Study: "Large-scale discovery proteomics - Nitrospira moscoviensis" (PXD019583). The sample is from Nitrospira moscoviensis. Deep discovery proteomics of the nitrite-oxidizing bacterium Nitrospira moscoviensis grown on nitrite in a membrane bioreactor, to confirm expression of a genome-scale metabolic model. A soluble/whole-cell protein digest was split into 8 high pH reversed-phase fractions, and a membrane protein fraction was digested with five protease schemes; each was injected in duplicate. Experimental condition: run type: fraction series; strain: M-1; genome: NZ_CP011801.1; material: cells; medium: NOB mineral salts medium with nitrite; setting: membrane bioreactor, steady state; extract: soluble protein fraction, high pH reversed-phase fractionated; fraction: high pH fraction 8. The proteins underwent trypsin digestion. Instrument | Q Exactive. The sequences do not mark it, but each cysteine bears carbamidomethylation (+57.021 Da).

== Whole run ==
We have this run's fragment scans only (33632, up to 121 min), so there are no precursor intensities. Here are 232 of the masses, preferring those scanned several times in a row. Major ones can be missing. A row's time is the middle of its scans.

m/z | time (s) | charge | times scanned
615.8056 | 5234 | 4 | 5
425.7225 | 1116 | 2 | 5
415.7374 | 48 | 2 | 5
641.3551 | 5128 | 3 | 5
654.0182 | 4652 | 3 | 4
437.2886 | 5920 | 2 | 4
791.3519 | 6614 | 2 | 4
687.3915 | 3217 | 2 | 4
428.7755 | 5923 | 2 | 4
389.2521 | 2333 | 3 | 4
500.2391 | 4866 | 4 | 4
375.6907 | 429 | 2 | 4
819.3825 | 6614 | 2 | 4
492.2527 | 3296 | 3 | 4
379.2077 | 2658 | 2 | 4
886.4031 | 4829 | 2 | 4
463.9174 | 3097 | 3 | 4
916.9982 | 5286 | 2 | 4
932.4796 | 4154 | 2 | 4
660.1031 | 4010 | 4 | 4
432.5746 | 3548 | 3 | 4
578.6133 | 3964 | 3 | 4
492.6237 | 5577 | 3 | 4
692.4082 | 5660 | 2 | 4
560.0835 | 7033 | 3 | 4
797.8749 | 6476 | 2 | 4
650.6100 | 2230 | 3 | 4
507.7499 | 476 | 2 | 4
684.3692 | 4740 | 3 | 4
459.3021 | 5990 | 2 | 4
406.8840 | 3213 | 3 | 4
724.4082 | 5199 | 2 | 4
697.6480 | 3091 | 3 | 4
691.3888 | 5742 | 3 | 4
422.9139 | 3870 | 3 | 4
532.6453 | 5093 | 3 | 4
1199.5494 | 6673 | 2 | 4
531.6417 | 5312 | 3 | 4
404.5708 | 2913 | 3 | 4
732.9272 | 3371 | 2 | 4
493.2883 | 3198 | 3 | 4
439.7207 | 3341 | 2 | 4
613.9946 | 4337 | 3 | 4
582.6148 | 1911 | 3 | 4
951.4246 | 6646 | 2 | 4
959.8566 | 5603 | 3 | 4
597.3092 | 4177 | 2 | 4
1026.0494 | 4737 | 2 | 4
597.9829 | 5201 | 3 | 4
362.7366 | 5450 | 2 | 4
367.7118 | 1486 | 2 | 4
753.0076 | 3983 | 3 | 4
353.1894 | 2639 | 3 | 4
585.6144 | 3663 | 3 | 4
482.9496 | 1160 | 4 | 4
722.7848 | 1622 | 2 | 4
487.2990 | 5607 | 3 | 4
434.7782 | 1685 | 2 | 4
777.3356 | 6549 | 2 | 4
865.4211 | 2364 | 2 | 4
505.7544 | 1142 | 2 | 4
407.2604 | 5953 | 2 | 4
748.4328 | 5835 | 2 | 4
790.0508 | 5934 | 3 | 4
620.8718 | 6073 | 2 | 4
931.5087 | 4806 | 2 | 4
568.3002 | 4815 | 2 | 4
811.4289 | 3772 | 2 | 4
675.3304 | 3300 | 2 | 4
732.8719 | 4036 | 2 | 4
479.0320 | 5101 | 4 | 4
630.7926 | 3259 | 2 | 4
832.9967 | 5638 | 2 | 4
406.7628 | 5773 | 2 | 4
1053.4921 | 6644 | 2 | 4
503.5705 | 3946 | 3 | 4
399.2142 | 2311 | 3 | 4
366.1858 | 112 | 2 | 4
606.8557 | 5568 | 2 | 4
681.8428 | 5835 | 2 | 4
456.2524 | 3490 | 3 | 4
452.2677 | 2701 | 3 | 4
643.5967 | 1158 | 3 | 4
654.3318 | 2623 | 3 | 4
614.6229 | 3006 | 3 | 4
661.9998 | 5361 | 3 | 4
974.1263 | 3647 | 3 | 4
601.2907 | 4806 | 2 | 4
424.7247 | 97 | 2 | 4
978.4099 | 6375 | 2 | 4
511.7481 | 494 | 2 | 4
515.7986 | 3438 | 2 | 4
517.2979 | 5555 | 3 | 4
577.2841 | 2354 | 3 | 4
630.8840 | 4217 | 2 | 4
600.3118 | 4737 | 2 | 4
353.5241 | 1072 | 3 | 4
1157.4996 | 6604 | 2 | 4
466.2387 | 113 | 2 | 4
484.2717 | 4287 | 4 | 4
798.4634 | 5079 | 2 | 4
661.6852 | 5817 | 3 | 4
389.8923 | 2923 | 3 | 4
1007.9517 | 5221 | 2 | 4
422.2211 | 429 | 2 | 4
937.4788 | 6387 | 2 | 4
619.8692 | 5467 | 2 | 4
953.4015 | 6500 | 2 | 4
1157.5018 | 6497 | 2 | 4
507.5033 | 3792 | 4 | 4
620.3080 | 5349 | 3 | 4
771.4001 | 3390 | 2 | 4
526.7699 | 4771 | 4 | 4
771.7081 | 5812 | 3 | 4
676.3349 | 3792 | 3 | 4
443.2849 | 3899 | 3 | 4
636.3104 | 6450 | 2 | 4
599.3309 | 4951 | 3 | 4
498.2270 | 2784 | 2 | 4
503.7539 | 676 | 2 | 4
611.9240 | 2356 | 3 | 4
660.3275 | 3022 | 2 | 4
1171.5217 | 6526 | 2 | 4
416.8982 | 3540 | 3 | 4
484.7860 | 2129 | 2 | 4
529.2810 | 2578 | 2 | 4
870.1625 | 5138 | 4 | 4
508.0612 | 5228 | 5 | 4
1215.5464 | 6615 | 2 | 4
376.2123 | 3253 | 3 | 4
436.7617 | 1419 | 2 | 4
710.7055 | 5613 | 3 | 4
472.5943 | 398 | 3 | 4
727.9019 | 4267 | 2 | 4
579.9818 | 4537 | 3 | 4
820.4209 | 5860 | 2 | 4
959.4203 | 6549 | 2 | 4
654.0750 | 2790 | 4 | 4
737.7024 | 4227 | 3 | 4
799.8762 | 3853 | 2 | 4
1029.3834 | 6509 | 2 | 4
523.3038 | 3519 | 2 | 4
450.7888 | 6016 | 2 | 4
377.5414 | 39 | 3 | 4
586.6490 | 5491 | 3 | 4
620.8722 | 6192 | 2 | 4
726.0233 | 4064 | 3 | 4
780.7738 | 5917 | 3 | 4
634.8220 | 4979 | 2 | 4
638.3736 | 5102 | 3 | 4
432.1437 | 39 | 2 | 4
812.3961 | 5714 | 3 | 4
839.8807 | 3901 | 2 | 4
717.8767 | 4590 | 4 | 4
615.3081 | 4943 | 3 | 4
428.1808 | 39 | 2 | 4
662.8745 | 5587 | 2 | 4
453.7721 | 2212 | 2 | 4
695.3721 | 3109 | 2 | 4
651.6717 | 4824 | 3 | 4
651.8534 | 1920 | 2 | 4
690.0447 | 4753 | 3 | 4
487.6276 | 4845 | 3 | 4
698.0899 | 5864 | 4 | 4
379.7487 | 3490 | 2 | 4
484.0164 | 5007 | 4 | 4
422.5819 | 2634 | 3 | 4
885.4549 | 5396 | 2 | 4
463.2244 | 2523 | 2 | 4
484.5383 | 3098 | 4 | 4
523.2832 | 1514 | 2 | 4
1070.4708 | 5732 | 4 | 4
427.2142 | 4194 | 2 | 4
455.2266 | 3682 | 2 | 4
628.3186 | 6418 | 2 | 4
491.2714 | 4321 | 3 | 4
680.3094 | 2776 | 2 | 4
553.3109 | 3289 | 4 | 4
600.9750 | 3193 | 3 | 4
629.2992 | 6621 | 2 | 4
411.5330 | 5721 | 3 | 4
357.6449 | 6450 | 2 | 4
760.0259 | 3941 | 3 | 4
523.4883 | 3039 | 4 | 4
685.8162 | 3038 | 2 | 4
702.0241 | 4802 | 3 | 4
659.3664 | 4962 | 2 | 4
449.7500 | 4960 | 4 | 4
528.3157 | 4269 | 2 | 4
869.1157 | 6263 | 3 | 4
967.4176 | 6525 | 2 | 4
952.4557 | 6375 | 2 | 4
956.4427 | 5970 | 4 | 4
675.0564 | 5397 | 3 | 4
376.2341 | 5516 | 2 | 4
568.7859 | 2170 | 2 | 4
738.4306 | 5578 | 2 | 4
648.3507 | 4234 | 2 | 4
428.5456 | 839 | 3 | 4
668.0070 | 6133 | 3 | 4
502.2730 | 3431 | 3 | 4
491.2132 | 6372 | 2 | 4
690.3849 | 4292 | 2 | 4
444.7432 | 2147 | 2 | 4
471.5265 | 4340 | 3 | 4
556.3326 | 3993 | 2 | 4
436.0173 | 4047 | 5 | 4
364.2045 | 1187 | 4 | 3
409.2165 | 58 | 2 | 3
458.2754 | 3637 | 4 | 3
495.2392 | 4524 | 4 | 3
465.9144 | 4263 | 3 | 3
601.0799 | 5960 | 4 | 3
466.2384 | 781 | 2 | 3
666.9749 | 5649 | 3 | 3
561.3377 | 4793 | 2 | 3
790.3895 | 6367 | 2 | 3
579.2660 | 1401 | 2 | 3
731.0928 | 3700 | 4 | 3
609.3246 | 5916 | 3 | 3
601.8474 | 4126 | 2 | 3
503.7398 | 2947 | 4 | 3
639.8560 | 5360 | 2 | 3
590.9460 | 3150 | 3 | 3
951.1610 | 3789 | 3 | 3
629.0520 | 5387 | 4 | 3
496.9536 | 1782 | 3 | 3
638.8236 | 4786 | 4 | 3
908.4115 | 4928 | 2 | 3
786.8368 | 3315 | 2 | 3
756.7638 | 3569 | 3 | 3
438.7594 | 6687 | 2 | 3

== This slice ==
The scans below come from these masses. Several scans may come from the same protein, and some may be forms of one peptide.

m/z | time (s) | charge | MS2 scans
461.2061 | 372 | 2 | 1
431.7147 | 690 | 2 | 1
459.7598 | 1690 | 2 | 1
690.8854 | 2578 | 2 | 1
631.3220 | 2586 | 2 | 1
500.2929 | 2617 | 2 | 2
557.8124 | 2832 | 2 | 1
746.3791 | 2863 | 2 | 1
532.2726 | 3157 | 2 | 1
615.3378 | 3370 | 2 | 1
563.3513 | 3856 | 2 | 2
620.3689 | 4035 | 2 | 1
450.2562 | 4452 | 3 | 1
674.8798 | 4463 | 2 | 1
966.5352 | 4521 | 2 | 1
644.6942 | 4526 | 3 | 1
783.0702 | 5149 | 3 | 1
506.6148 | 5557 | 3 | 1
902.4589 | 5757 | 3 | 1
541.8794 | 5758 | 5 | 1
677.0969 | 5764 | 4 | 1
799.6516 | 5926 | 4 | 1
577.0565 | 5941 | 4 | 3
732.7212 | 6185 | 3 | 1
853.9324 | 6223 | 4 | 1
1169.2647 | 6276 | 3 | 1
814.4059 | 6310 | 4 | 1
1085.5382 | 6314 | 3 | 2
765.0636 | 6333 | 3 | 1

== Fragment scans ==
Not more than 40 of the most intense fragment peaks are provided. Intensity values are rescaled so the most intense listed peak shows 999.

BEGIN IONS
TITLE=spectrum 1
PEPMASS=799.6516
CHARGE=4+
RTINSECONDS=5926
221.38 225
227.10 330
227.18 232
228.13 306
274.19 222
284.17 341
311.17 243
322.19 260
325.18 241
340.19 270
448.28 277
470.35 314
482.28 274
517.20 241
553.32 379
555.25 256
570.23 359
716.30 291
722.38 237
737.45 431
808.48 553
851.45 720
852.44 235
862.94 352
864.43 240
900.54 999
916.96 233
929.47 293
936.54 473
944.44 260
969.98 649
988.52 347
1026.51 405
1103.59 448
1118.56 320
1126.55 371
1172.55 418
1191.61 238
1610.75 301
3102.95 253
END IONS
Fragment ions: 284.17: y2 +HK, 944.44: y8, 1172.55: y10 +DL, 1610.75: y14, 969.98: y17(2+) +SQI, 1026.51: y18(2+) +I, 722.38: y19(3+) +L, 517.20: b5, 716.30: b7 +AQ, 570.23: b6-H2O
Candidate: QAAMDAQVQSLISQITTHVDLSQTETNHK with an M+1 precursor (prob. 90%)

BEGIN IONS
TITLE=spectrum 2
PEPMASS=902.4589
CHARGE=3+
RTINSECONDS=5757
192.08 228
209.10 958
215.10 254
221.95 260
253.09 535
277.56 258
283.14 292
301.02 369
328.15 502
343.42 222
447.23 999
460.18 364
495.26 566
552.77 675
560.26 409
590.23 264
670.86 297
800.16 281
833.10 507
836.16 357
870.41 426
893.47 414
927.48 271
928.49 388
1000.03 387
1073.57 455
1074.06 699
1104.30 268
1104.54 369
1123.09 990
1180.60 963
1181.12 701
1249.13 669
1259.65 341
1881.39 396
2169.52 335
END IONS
Fragment ions: 447.23: y4, 495.26: y9(2+), 1104.54: y10 +D, 552.77: y10(2+), 893.47: y16(2+), 1000.03: y18(2+) +NV, 1073.57: y19(2+) +F, 1123.09: y20(2+) +V, 1180.60: y21(2+) +D, 1249.13: y22(2+) +H, 833.10: y22(3+), 209.10: b2 +AH, 560.26: b5 +HDV, 328.15: b3-H2O, 215.10: int(DV), 253.09: int(HD)
Candidate: AHHDVFNVLLQVLDDGRLTDSQGR (prob. 90%)

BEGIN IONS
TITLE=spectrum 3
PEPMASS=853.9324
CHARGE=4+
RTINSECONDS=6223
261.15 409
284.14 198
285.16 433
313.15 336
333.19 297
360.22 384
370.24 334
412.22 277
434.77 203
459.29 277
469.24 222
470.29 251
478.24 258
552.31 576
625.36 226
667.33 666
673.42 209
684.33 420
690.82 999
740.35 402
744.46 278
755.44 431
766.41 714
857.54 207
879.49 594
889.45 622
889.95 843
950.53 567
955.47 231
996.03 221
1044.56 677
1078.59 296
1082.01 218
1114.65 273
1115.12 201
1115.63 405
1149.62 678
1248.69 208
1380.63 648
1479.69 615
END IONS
Fragment ions: 552.31: y4, 667.33: y5 +D, 766.41: y6 +V, 879.49: y7 +L, 950.53: y8 +A, 1078.59: y9 +Q, 1149.62: y10 +A, 1248.69: y11 +V, 625.36: b5, 955.47: b9, 478.24: b9(2+), 1380.63: b12 +YFD, 690.82: b12(2+), 1479.69: b13 +V, 740.35: b13(2+), 1082.01: b21(2+), 469.24: b9-H2O(2+), 285.16: int(NAV), 313.15: int(PSGA), 412.22: int(PSGAV)
Candidate: RAHFLGGESYFDVPSGAVSNAVAQALVDYLTR with an M+2 precursor (prob. 90%)

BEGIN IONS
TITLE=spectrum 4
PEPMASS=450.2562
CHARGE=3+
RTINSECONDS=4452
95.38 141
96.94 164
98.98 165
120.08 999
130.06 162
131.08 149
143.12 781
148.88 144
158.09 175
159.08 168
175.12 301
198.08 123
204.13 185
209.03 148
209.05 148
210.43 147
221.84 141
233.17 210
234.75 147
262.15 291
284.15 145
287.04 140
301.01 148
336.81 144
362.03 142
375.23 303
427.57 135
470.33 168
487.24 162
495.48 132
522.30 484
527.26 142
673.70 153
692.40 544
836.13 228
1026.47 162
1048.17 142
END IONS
Fragment ions: 175.12: y1 +R, 262.15: y2 +S, 375.23: y3 +L, 522.30: y4 +F, 692.40: y6 +GL, 158.09: y1-NH3, 143.12: a2, 131.08: int(GT-CO), 159.08: int(GT), 120.08: imm F
Candidate: AVGTGTGLGLFLSR (prob. 90%)

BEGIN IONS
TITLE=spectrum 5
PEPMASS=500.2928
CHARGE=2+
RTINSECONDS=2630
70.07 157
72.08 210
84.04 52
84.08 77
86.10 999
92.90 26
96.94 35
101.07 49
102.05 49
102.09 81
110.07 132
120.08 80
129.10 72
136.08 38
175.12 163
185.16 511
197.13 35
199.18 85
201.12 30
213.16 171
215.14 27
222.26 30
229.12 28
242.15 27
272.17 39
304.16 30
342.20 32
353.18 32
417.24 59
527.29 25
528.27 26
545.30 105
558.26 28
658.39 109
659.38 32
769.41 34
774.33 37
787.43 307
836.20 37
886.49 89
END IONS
Fragment ions: 175.12: y1 +R, 304.16: y2 +E, 417.24: y3 +L, 545.30: y4 +Q, 658.39: y5 +I, 787.43: y6 +E, 886.49: y7 +V, 213.16: b2 +IV, 342.20: b3 +E, 527.29: y4-H2O, 528.27: y4-NH3, 769.41: y6-H2O, 185.16: a2, 201.12: int(VE-CO), 229.12: int(VE), 242.15: int(IQ), 72.08: imm V, 84.04: imm E-H2O, 86.10: imm L/I, 101.07: imm Q, 102.05: imm E
Candidate: IVEIQLER (prob. 99%)

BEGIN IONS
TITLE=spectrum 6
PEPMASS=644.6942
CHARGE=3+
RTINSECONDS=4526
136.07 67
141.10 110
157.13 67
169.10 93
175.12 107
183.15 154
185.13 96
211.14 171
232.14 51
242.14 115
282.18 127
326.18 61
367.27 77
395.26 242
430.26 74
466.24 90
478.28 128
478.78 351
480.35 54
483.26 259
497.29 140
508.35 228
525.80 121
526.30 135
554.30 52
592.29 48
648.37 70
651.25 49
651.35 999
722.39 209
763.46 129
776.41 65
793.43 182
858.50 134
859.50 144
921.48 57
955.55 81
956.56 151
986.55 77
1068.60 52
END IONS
Fragment ions: 175.12: y1 +R, 483.26: y5, 242.14: y5(2+), 554.30: y6 +A, 651.35: y7 +P, 326.18: y7(2+), 722.39: y8 +A, 793.43: y9 +A, 921.48: y11 +GA, 211.14: b2 +IP, 395.26: b4 +IA, 508.35: b5 +I, 763.46: b8 +PGT, 1068.60: b11 +FTG, 466.24: y5-NH3, 776.41: y9-NH3, 183.15: a2, 367.27: a4, 480.35: a5, 141.10: int(AP-CO), 169.10: int(AP), 282.18: int(PIA)
Candidate: IPIAIPGTFTGAAAPAPGGPR (prob. 99%)
Likely also present: IAFPPLTLTSAR (2+), giving 185.13: b2, 526.30: b5, 648.37: y6, 858.50: y8, 955.55: y9

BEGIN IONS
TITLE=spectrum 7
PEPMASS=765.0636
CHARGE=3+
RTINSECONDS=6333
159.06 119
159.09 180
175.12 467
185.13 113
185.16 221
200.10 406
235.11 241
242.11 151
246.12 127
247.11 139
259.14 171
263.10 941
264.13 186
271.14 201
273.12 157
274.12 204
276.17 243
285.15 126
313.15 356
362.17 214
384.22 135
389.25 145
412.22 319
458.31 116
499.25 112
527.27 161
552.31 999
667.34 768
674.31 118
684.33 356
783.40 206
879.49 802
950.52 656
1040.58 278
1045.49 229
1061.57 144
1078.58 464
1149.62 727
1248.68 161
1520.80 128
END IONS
Fragment ions: 175.12: y1 +R, 276.17: y2 +T, 389.25: y3 +L, 552.31: y4 +Y, 667.34: y5 +D, 879.49: y7 +LV, 950.52: y8 +A, 1078.58: y9 +Q, 1149.62: y10 +A, 1248.68: y11 +V, 1520.80: y14 +SNA, 263.10: b2 +FD, 362.17: b3 +V, 674.31: b7, 1045.49: b11, 259.14: y2-NH3, 235.11: a2, 185.13: int(AL), 200.10: int(AQ), 242.11: int(PSG), 271.14: int(AQA), 273.12: int(SNA), 285.15: int(NAV), 313.15: int(PSGA), 384.22: int(AQAL), 412.22: int(PSGAV)
Candidate: FDVPSGAVSNAVAQALVDYLTR (prob. 99%)

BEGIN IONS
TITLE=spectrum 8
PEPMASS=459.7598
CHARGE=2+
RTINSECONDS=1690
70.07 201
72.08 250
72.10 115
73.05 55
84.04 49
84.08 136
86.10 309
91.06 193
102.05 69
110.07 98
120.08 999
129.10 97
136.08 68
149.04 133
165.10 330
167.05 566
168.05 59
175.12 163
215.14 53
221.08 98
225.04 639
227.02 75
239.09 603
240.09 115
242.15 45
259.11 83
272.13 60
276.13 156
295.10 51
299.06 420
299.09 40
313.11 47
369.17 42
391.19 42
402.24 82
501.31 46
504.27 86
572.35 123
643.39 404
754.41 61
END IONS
Fragment ions: 175.12: y1 +R, 402.24: y3 +IN, 501.31: y4 +V, 572.35: y5 +A, 643.39: y6 +A, 276.13: b2 +FQ, 272.13: y2-NH3, 754.41: y7-NH3, 259.11: b2-NH3, 242.15: int(AAV), 72.08: imm V, 84.04: imm Q-NH3, 86.10: imm L/I, 120.08: imm F
Candidate: FQAAVINR (prob. 99%)

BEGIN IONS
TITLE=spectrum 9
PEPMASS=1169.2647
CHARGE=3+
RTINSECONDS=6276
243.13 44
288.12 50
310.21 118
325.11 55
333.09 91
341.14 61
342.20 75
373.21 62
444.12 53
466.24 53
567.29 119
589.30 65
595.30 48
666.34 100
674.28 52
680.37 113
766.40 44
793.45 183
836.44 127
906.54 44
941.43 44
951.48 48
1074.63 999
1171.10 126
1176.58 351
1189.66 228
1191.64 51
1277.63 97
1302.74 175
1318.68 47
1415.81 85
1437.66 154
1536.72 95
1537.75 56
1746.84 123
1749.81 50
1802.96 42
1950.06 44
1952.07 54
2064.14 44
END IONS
Fragment ions: 466.24: y3 +QYR, 567.29: y4 +T, 680.37: y5 +L, 793.45: y6 +L, 906.54: y7 +I, 1074.63: y9 +PA, 1189.66: y10 +D, 1302.74: y11 +L, 1415.81: y12 +I, 1950.06: y17, 342.20: b3 +VLE, 674.28: b6 +CGD, 243.13: int(LE), 333.09: int(CGD)
Candidate: VLECGDVDFTGIHLFTGTQILDPAILLTQYR (prob. 90%)

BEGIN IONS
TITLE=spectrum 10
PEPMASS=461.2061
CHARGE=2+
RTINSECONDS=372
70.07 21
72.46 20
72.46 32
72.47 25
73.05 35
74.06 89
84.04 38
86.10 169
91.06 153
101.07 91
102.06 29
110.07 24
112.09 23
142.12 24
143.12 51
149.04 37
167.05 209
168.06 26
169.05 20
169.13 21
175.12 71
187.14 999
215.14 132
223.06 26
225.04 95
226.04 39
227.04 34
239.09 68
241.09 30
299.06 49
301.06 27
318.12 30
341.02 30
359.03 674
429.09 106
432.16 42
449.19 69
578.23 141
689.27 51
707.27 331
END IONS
Fragment ions: 175.12: y1 +R, 449.19: y3 +NC, 578.23: y4 +E, 707.27: y5 +E, 215.14: b2 +TL, 318.12: y2-NH3, 432.16: y3-NH3, 689.27: y5-H2O, 74.06: a1, 187.14: a2, 84.04: imm E-H2O, 86.10: imm L/I, 102.06: imm E, 112.09: imm R-NH3
Candidate: TLEENCR (prob. 99%)

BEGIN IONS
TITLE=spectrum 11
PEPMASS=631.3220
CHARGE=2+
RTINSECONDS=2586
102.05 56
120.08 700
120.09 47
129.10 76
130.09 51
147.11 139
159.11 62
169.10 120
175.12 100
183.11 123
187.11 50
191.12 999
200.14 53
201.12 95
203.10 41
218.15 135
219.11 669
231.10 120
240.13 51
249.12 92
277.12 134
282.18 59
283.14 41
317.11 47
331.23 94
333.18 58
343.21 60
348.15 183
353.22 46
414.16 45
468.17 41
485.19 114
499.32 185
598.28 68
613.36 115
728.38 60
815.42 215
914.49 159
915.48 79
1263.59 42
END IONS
Fragment ions: 147.11: y1 +K, 218.15: y2 +A, 331.23: y3 +I, 499.32: y5 +PA, 613.36: y6 +N, 728.38: y7 +D, 815.42: y8 +S, 914.49: y9 +V, 219.11: b2 +AF, 348.15: b3 +E, 129.10: y1-H2O, 130.09: y1-NH3, 200.14: y2-H2O, 201.12: y2-NH3, 191.12: a2, 159.11: int(VS-CO), 169.10: int(PA), 187.11: int(VS), 249.12: int(FE-CO), 277.12: int(FE), 282.18: int(PAI), 283.14: int(NPA), 317.11: int(SDN), 353.22: int(PAIA), 414.16: int(SDNP), 102.05: imm E, 120.08: imm F
Candidate: AFEVSDNPAIAK (prob. 99%)

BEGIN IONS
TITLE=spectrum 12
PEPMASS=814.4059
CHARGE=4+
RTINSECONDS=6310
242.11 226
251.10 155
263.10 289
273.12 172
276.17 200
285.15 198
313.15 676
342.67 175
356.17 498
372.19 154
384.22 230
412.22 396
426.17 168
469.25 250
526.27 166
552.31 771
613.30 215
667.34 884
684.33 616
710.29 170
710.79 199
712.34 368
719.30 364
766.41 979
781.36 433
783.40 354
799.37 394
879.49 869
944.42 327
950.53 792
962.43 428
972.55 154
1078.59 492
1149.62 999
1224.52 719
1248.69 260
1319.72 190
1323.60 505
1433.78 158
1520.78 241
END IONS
Against scan 7, the neutral mass is about 961.43 Da heavier. Shared peaks include scan 7's y2, y4, y5, y7, y8, y9, y10 and y11. Shifted by that mass: that scan's b2 to 1224.52 (b11 here), b3 to 1323.60 (b12 here).
Fragment ions: 276.17: y2 +TR, 552.31: y4 +YL, 667.34: y5 +D, 766.41: y6 +V, 879.49: y7 +L, 950.53: y8 +A, 1078.59: y9 +Q, 1149.62: y10 +A, 1248.69: y11 +V, 1319.72: y12 +A, 1433.78: y13 +N, 356.17: b3 +AHF, 469.25: b4 +L, 526.27: b5 +G, 712.34: b7 +GE, 799.37: b8 +S, 962.43: b9 +Y, 1224.52: b11 +FD, 1323.60: b12 +V, 781.36: b8-H2O, 944.42: b9-H2O, 242.11: int(PSG), 251.10: int(SY), 263.10: int(FD), 273.12: int(SNA), 285.15: int(NAV), 313.15: int(PSGA), 372.19: int(AVSN), 384.22: int(AQAL), 412.22: int(PSGAV), 426.17: int(YFD)
Candidate: AHFLGGESYFDVPSGAVSNAVAQALVDYLTR (prob. 98%)

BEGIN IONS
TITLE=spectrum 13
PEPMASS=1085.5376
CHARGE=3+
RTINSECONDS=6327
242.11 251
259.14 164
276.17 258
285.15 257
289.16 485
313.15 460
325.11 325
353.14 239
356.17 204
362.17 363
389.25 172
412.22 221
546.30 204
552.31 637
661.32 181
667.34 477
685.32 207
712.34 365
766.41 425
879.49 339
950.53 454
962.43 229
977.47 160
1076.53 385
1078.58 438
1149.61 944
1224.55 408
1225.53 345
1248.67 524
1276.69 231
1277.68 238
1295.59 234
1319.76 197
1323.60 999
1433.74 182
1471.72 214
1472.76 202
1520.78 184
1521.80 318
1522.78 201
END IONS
Same neutral mass as scan 12, at another charge and at about the same time. Recurring here: that scan's y4, y5, y6, y7, y8, y9, y10 and y11.
Fragment ions: 276.17: y2 +TR, 389.25: y3 +L, 552.31: y4 +Y, 667.34: y5 +D, 766.41: y6 +V, 879.49: y7 +L, 950.53: y8 +A, 1078.58: y9 +Q, 1149.61: y10 +A, 1248.67: y11 +V, 1520.78: y14 +SNA, 356.17: b3 +AHF, 712.34: b7, 962.43: b9 +SY, 1224.55: b11 +FD, 1323.60: b12 +V, 259.14: y2-NH3, 242.11: int(PSG), 285.15: int(NAV), 313.15: int(PSGA), 362.17: int(FDV), 412.22: int(PSGAV)
Candidate: AHFLGGESYFDVPSGAVSNAVAQALVDYLTR (prob. 99%)

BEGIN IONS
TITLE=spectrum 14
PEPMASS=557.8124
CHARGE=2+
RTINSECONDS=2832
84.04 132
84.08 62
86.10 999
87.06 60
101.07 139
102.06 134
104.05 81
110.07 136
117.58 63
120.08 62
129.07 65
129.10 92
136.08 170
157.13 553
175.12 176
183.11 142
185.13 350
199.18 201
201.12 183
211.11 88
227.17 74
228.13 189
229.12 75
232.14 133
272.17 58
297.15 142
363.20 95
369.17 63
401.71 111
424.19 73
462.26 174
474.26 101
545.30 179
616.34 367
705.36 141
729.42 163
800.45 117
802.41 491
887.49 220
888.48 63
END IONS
Fragment ions: 175.12: y1 +R, 232.14: y2 +G, 474.26: y4 +IE, 545.30: y5 +A, 616.34: y6 +A, 729.42: y7 +I, 800.45: y8 +A, 887.49: y9 +S, 228.13: b2 +LN, 211.11: b2-NH3, 297.15: b3-H2O, 369.17: b4-NH3, 157.13: int(AI-CO), 185.13: int(AI), 84.04: imm E-H2O, 86.10: imm L/I, 87.06: imm N, 102.06: imm E
Candidate: LNSAIAAIEGR (prob. 99%)

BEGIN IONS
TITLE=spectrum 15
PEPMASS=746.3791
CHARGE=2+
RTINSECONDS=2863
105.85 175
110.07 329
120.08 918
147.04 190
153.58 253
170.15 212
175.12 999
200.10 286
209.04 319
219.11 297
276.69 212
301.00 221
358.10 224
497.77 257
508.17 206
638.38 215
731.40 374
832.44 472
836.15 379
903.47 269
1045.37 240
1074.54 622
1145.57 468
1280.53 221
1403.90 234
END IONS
Fragment ions: 175.12: y1 +R, 731.40: y6, 832.44: y7 +T, 903.47: y8 +A, 1074.54: y10 +GN, 1145.57: y11 +A, 219.11: b2 +FA, 200.10: int(AQ), 120.08: imm F
Candidate: FAQAGNATTNILDR (prob. 99%)

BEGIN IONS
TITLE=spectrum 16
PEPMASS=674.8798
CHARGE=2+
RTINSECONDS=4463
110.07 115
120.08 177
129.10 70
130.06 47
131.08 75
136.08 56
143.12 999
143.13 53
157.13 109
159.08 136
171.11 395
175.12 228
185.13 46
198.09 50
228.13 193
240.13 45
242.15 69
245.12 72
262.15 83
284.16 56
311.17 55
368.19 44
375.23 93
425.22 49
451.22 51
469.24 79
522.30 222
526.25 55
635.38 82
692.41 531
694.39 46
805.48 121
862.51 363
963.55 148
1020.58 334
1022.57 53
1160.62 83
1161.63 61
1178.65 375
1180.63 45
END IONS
Same neutral mass as scan 4, in a different charge state and at about the same time. Recurring here: scan 4's y1, y2, y3, y4 and y6.
Fragment ions: 175.12: y1 +R, 262.15: y2 +S, 375.23: y3 +L, 522.30: y4 +F, 635.38: y5 +L, 692.41: y6 +G, 805.48: y7 +L, 862.51: y8 +G, 963.55: y9 +T, 1020.58: y10 +G, 1178.65: y12 +GT, 171.11: b2 +AV, 228.13: b3 +G, 245.12: y2-NH3, 1161.63: y12-NH3, 311.17: b4-H2O, 368.19: b5-H2O, 469.24: b6-H2O, 526.25: b7-H2O, 143.12: a2, 131.08: int(GT-CO), 159.08: int(GT), 120.08: imm F
Candidate: AVGTGTGLGLFLSR (prob. 99%)

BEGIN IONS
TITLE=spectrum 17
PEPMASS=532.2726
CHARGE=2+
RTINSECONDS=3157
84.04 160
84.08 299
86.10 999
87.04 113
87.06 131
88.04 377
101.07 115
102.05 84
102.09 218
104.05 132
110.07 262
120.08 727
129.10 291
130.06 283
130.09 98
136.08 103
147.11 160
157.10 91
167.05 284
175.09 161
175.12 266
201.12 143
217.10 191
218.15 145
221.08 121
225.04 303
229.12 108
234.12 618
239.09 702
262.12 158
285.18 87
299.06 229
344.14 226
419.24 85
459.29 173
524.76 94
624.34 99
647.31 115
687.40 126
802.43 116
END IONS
Fragment ions: 147.11: y1 +K, 218.15: y2 +A, 459.29: y4 +LQ, 687.40: y6 +LD, 802.43: y7 +D, 262.12: b2 +NF, 129.10: y1-H2O, 130.09: y1-NH3, 201.12: y2-NH3, 87.06: a1, 234.12: a2, 344.14: int(DLD), 84.04: imm Q-NH3, 84.08: imm K-NH3, 86.10: imm L/I, 88.04: imm D, 101.07: imm Q, 120.08: imm F
Candidate: NFDLDLQAK (prob. 99%)

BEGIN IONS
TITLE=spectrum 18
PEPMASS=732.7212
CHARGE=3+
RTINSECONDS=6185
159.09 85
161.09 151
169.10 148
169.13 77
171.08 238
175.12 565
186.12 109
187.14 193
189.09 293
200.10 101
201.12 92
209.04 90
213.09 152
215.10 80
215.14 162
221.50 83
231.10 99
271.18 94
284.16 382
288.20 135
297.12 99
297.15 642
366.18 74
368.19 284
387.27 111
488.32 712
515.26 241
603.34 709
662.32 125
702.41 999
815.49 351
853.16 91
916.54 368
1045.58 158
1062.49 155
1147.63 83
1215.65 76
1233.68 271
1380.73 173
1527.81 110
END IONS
Fragment ions: 175.12: y1 +R, 288.20: y2 +I, 387.27: y3 +V, 488.32: y4 +T, 603.34: y5 +D, 702.41: y6 +V, 815.49: y7 +L, 916.54: y8 +T, 1045.58: y9 +E, 1233.68: y11 +ST, 1380.73: y12 +F, 1527.81: y13 +F, 189.09: b2 +ST, 271.18: y2-NH3, 1215.65: y11-H2O, 171.08: b2-H2O, 284.16: b3-H2O, 161.09: a2, 169.10: int(PA), 187.14: int(TI-CO), 200.10: int(AQ), 201.12: int(TV), 213.09: int(TE-H2O), 215.10: int(VD), 215.14: int(TI), 231.10: int(TE), 297.15: int(PAQ), 368.19: int(PAQA), 515.26: int(PAQAF)
Candidate: STIPAQAFFSTETLVDTVIR (prob. 99%)

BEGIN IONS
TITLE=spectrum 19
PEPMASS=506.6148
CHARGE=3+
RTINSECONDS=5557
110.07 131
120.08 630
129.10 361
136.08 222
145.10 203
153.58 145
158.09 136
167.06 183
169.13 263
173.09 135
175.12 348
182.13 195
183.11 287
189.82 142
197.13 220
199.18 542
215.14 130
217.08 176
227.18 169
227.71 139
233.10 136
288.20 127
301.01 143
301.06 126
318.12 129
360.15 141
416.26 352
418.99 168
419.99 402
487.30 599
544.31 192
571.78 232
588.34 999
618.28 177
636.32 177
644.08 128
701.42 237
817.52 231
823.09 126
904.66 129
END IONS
Fragment ions: 175.12: y1 +R, 288.20: y2 +L, 416.26: y3 +Q, 487.30: y4 +A, 588.34: y5 +T, 701.42: y6 +L, 227.18: b2 +LL, 544.31: b5 +TDT, 158.09: y1-NH3, 199.18: a2
Candidate: LLTDTMAALTAQLR (prob. 99%)

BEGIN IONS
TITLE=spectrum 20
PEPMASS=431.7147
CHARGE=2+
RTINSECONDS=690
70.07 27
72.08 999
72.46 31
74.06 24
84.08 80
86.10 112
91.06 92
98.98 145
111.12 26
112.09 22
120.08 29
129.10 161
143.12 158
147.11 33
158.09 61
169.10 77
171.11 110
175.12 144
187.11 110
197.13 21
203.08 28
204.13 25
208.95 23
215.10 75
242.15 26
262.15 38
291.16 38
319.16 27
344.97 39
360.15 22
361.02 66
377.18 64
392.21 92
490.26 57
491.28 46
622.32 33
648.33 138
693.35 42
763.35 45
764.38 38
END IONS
Fragment ions: 175.12: y1 +R, 377.18: y3 +SD, 490.26: y4 +L, 648.33: y6 +GT, 763.35: y7 +D, 215.10: b2 +VD, 158.09: y1-NH3, 360.15: y3-NH3, 187.11: a2, 72.08: imm V, 74.06: imm T, 86.10: imm L/I, 112.09: imm R-NH3
Candidate: VDGTLSDR (prob. 99%)

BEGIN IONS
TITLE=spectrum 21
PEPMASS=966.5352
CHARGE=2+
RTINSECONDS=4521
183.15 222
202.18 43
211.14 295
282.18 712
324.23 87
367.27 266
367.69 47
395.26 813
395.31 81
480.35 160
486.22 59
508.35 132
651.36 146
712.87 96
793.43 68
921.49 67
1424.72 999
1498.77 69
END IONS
The same neutral mass as scan 6, in a different charge state and at about the same time. The peaks in common include scan 6's b2, b4, b5, y7, y9 and y11.
Fragment ions: 651.36: y7, 793.43: y9 +AA, 921.49: y11 +GA, 1424.72: y16, 712.87: y16(2+), 211.14: b2 +IP, 324.23: b3 +I, 395.26: b4 +A, 508.35: b5 +I, 183.15: a2, 367.27: a4, 480.35: a5, 282.18: int(PIA)
Candidate: IPIAIPGTFTGAAAPAPGGPR (prob. 90%)

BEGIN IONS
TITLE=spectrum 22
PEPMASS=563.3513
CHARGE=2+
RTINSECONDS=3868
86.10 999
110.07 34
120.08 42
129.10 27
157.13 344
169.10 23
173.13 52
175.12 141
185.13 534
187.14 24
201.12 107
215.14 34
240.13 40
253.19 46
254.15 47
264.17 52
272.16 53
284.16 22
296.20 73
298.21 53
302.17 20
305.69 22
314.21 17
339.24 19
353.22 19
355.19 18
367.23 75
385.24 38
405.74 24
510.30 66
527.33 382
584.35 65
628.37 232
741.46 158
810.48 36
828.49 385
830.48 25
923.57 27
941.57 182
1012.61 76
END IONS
Fragment ions: 175.12: y1 +R, 527.33: y5, 264.17: y5(2+), 628.37: y6 +T, 741.46: y7 +L, 828.49: y8 +S, 941.57: y9 +L, 1012.61: y10 +A, 185.13: b2 +IA, 298.21: b3 +L, 385.24: b4 +S, 510.30: y5-NH3, 305.69: y6-H2O(2+), 810.48: y8-H2O, 405.74: y8-H2O(2+), 923.57: y9-H2O, 367.23: b4-H2O, 157.13: a2, 169.10: int(PA), 173.13: int(LS-CO), 187.14: int(LT-CO), 201.12: int(LS), 215.14: int(LT), 240.13: int(PAA), 254.15: int(ALS-H2O), 272.16: int(ALS), 284.16: int(SLT-H2O), 296.20: int(LSL-H2O), 302.17: int(SLT), 314.21: int(LSL), 353.22: int(PAAL), 86.10: imm L/I
Candidate: IALSLTPAALR (prob. 99%)

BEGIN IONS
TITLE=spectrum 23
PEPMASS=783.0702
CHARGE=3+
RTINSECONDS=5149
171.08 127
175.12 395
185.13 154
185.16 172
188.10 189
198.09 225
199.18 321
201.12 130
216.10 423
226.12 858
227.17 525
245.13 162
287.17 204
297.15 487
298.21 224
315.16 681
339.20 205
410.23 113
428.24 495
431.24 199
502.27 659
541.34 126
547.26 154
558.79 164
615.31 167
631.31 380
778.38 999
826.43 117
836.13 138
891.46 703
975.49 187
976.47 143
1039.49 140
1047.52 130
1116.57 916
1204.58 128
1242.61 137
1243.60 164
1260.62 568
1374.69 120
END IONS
Fragment ions: 175.12: y1 +R, 431.24: y3 +QQ, 502.27: y4 +A, 631.31: y5 +E, 778.38: y6 +F, 891.46: y7 +I, 1116.57: y9 +PQ, 558.79: y9(2+), 1260.62: y11 +GS, 216.10: b2 +NT, 315.16: b3 +V, 428.24: b4 +L, 541.34: b5 +I, 1242.61: y11-H2O, 1243.60: y11-NH3, 198.09: b2-H2O, 297.15: b3-H2O, 410.23: b4-H2O, 188.10: a2, 287.17: a3, 199.18: int(LI-CO), 201.12: int(TV), 226.12: int(PQ), 227.17: int(LI), 245.13: int(IM), 339.20: int(PQI), 615.31: int(PQIFE)
Candidate: NTVLIMTSNIGSPQIFEAQQR (prob. 99%)

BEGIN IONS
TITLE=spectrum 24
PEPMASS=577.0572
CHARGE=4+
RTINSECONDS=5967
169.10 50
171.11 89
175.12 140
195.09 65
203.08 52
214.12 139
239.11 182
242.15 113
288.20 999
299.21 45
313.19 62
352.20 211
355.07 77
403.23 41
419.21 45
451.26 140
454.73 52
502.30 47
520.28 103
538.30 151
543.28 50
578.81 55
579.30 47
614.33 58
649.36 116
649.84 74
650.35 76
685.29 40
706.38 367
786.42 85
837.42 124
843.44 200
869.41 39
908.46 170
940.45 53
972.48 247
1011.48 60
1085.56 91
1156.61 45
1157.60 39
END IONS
Fragment ions: 175.12: y1 +R, 288.20: y2 +I, 403.23: y3 +D, 502.30: y4 +V, 649.36: y5 +F, 786.42: y6 +H, 843.44: y7 +G, 972.48: y8 +E, 1085.56: y9 +I, 543.28: y9(2+), 1156.61: y10 +A, 578.81: y10(2+), 614.33: y11(2+) +A, 649.84: y12(2+) +A, 239.11: b2 +TH, 352.20: b3 +L, 451.26: b4 +V, 538.30: b5 +S, 706.38: b7 +PA, 837.42: b8 +M, 419.21: b8(2+), 908.46: b9 +A, 454.73: b9(2+), 520.28: b5-H2O, 169.10: int(PA), 171.11: int(AV), 195.09: int(GH), 203.08: int(AM), 214.12: int(AAA), 242.15: int(AVA), 313.19: int(AVAA), 650.35: y12(2+) isotope
Candidate: THLVSPAMAVAAAIEGHFVDIR (prob. 99%)

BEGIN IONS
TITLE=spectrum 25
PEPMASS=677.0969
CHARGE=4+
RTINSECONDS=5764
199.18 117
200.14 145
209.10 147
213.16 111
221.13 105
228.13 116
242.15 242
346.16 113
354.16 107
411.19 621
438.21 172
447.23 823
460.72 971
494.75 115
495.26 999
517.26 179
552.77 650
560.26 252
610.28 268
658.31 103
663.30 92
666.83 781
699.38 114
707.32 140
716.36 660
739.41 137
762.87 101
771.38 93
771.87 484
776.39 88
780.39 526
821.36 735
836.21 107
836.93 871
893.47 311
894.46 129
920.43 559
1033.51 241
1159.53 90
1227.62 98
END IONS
The same neutral mass as scan 2, in a different charge state and at about the same time. The peaks in common include that scan's b2, b5, y4, y9(2+), y10(2+) and y16(2+).
Fragment ions: 447.23: y4, 663.30: y6 +TD, 776.39: y7 +L, 495.26: y9(2+) +GR, 552.77: y10(2+) +D, 610.28: y11(2+) +D, 666.83: y12(2+) +L, 716.36: y13(2+) +V, 780.39: y14(2+) +Q, 836.93: y15(2+) +L, 893.47: y16(2+) +L, 209.10: b2 +AH, 346.16: b3 +H, 560.26: b5 +DV, 707.32: b6 +F, 354.16: b6(2+), 821.36: b7 +N, 411.19: b7(2+), 920.43: b8 +V, 460.72: b8(2+), 1033.51: b9 +L, 517.26: b9(2+), 658.31: y12-NH3(2+), 771.38: y14-H2O(2+), 771.87: y14-NH3(2+), 200.14: int(QV-CO), 213.16: int(VL), 228.13: int(QV), 242.15: int(LQ)
Candidate: AHHDVFNVLLQVLDDGRLTDSQGR (prob. 99%)

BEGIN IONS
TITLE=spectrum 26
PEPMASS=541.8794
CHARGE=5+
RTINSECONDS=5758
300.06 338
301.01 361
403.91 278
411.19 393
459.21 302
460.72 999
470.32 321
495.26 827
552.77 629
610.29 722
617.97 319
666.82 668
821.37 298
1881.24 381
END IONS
The same neutral mass as scan 25, at another charge and at about the same time. Recurring here: scan 25's b7, b7(2+), b8(2+), y9(2+), y10(2+), y11(2+) and y12(2+).
Fragment ions: 495.26: y9(2+), 552.77: y10(2+) +D, 610.29: y11(2+) +D, 666.82: y12(2+) +L, 821.37: b7, 411.19: b7(2+), 460.72: b8(2+) +V
Candidate: AHHDVFNVLLQVLDDGRLTDSQGR (prob. 90%)

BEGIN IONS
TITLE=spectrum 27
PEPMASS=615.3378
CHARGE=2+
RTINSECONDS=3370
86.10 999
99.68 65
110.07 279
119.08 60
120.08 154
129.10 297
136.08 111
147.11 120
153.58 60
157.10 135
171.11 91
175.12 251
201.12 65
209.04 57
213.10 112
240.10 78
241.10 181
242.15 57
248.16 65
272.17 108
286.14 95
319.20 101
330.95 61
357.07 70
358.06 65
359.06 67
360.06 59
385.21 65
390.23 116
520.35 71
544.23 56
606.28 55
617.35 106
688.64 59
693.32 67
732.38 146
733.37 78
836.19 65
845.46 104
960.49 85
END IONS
Fragment ions: none
Candidate: none found

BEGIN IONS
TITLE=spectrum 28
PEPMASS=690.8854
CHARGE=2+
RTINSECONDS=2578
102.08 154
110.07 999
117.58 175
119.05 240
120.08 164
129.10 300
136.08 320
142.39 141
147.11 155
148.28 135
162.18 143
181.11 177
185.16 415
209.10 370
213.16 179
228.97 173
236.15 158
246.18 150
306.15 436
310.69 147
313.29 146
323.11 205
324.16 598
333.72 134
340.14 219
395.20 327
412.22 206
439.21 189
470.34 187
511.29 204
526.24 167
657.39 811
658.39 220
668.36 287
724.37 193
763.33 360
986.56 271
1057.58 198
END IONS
Fragment ions: 147.11: y1 +K, 246.18: y2 +V, 657.39: y7, 986.56: y10 +MVV, 1057.58: y11 +A, 324.16: b3 +SVH, 395.20: b4 +A, 526.24: b5 +M, 724.37: b7 +VV, 129.10: y1-H2O, 306.15: b3-H2O, 181.11: int(HA-CO), 185.16: int(LV-CO), 209.10: int(HA), 213.16: int(LV), 340.14: int(HAM), 412.22: int(PGSGL), 439.21: int(VHAM), 511.29: int(PGSGLV), 110.07: imm H
Candidate: SVHAMVVPGSGLVK (prob. 90%)

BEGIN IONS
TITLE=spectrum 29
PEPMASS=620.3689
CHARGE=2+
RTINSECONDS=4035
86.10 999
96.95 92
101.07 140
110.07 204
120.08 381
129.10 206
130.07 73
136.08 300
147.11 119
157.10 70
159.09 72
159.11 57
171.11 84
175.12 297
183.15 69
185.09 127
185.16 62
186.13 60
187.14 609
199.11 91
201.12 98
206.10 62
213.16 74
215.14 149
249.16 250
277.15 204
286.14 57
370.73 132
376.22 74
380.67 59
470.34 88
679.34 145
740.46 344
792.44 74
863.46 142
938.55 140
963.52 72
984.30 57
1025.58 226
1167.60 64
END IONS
Fragment ions: 175.12: y1 +R, 740.46: y6, 370.73: y6(2+), 938.55: y8 +PT, 1025.58: y9 +S, 215.14: b2 +TI, 187.14: a2, 157.10: int(SP-CO), 171.11: int(PT-CO), 185.09: int(SP), 199.11: int(PT), 201.12: int(IS), 86.10: imm L/I
Candidate: TISPTPLELIR (prob. 90%)

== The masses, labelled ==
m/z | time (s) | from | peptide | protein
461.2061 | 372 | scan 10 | TLEENCR | leuC
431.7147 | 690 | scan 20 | VDGTLSDR | leuC
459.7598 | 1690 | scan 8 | FQAAVINR | histidine kinase (A0A0K2G9Q6)
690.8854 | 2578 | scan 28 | SVHAMVVPGSGLVK | leuC
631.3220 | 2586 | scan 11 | AFEVSDNPAIAK | Putative membrane protein (A0A0K2GFV9)
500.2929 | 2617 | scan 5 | IVEIQLER | clpB
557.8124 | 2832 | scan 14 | LNSAIAAIEGR | Putative membrane protein (A0A0K2GFV9)
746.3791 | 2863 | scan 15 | FAQAGNATTNILDR | Putative membrane protein (A0A0K2GFV9)
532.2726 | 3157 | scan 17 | NFDLDLQAK | Putative general secretion pathway protein I (A0A0K2GD53)
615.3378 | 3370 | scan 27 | no label | -
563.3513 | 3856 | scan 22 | IALSLTPAALR | clpB
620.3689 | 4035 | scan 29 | TISPTPLELIR | Putative general secretion pathway protein I (A0A0K2GD53)
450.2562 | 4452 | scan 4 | AVGTGTGLGLFLSR | histidine kinase (A0A0K2G9Q6)
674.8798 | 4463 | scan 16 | AVGTGTGLGLFLSR | histidine kinase (A0A0K2G9Q6)
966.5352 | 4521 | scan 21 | IPIAIPGTFTGAAAPAPGGPR | Lipoprotein (A0A0K2GHT1)
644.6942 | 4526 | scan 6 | IPIAIPGTFTGAAAPAPGGPR | Lipoprotein (A0A0K2GHT1)
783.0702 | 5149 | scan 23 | NTVLIMTSNIGSPQIFEAQQR | clpB
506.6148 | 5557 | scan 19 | LLTDTMAALTAQLR | Putative membrane protein (A0A0K2GFV9)
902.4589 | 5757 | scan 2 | AHHDVFNVLLQVLDDGRLTDSQGR | clpB
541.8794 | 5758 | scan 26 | AHHDVFNVLLQVLDDGRLTDSQGR | clpB
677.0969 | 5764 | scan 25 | AHHDVFNVLLQVLDDGRLTDSQGR | clpB
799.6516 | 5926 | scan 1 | QAAMDAQVQSLISQITTHVDLSQTETNHK with an M+1 precursor | Putative membrane protein (A0A0K2GFV9)
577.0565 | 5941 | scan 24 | THLVSPAMAVAAAIEGHFVDIR | leuC
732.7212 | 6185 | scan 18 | STIPAQAFFSTETLVDTVIR | Putative membrane protein (A0A0K2GFV9)
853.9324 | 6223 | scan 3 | RAHFLGGESYFDVPSGAVSNAVAQALVDYLTR with an M+2 precursor | Lipoprotein (A0A0K2GHT1)
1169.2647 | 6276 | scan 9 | VLECGDVDFTGIHLFTGTQILDPAILLTQYR | Diaminopimelate decarboxylase (A0A0K2GGN1)
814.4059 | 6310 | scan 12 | AHFLGGESYFDVPSGAVSNAVAQALVDYLTR | Lipoprotein (A0A0K2GHT1)
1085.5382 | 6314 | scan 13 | AHFLGGESYFDVPSGAVSNAVAQALVDYLTR | Lipoprotein (A0A0K2GHT1)
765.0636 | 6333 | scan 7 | FDVPSGAVSNAVAQALVDYLTR | Lipoprotein (A0A0K2GHT1)

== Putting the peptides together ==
- Scans 1, 11, 14, 15, 18 and 19: 6 peptides of Putative membrane protein (NITMOv2_3347, A0A0K2GFV9). These scans cover residues 99-118, 147-158, 304-317, 367-406 and 504-517 of its 656 residues.
- Scans 2, 5, 22, 23, 25 and 26: 4 peptides of Chaperone protein ClpB (clpB, A0A0K2GCG7). These scans cover residues 685-708, 714-734, 778-785 and 795-805 of its 865 residues.
- Scans 3, 6, 7, 12, 13 and 21: 4 peptides of Lipoprotein (NITMOv2_4015, A0A0K2GHT1). These scans cover residues 25-45 and 64-95 of its 203 residues.
- Scans 4, 8 and 16: 2 peptides of histidine kinase (NITMOv2_1163, A0A0K2G9Q6). These scans cover residues 76-83 and 334-347 of its 384 residues.
- Scans 10, 20, 24 and 28: 4 peptides of 3-isopropylmalate dehydratase large subunit (leuC, A0A0K2GK01). These scans cover residues 86-92, 171-178, 371-384 and 443-464 of its 467 residues.
- Scans 17 and 29: 2 peptides of Putative general secretion pathway protein I (NITMOv2_2110, A0A0K2GD53). These scans cover residues 39-47 and 107-117 of its 146 residues.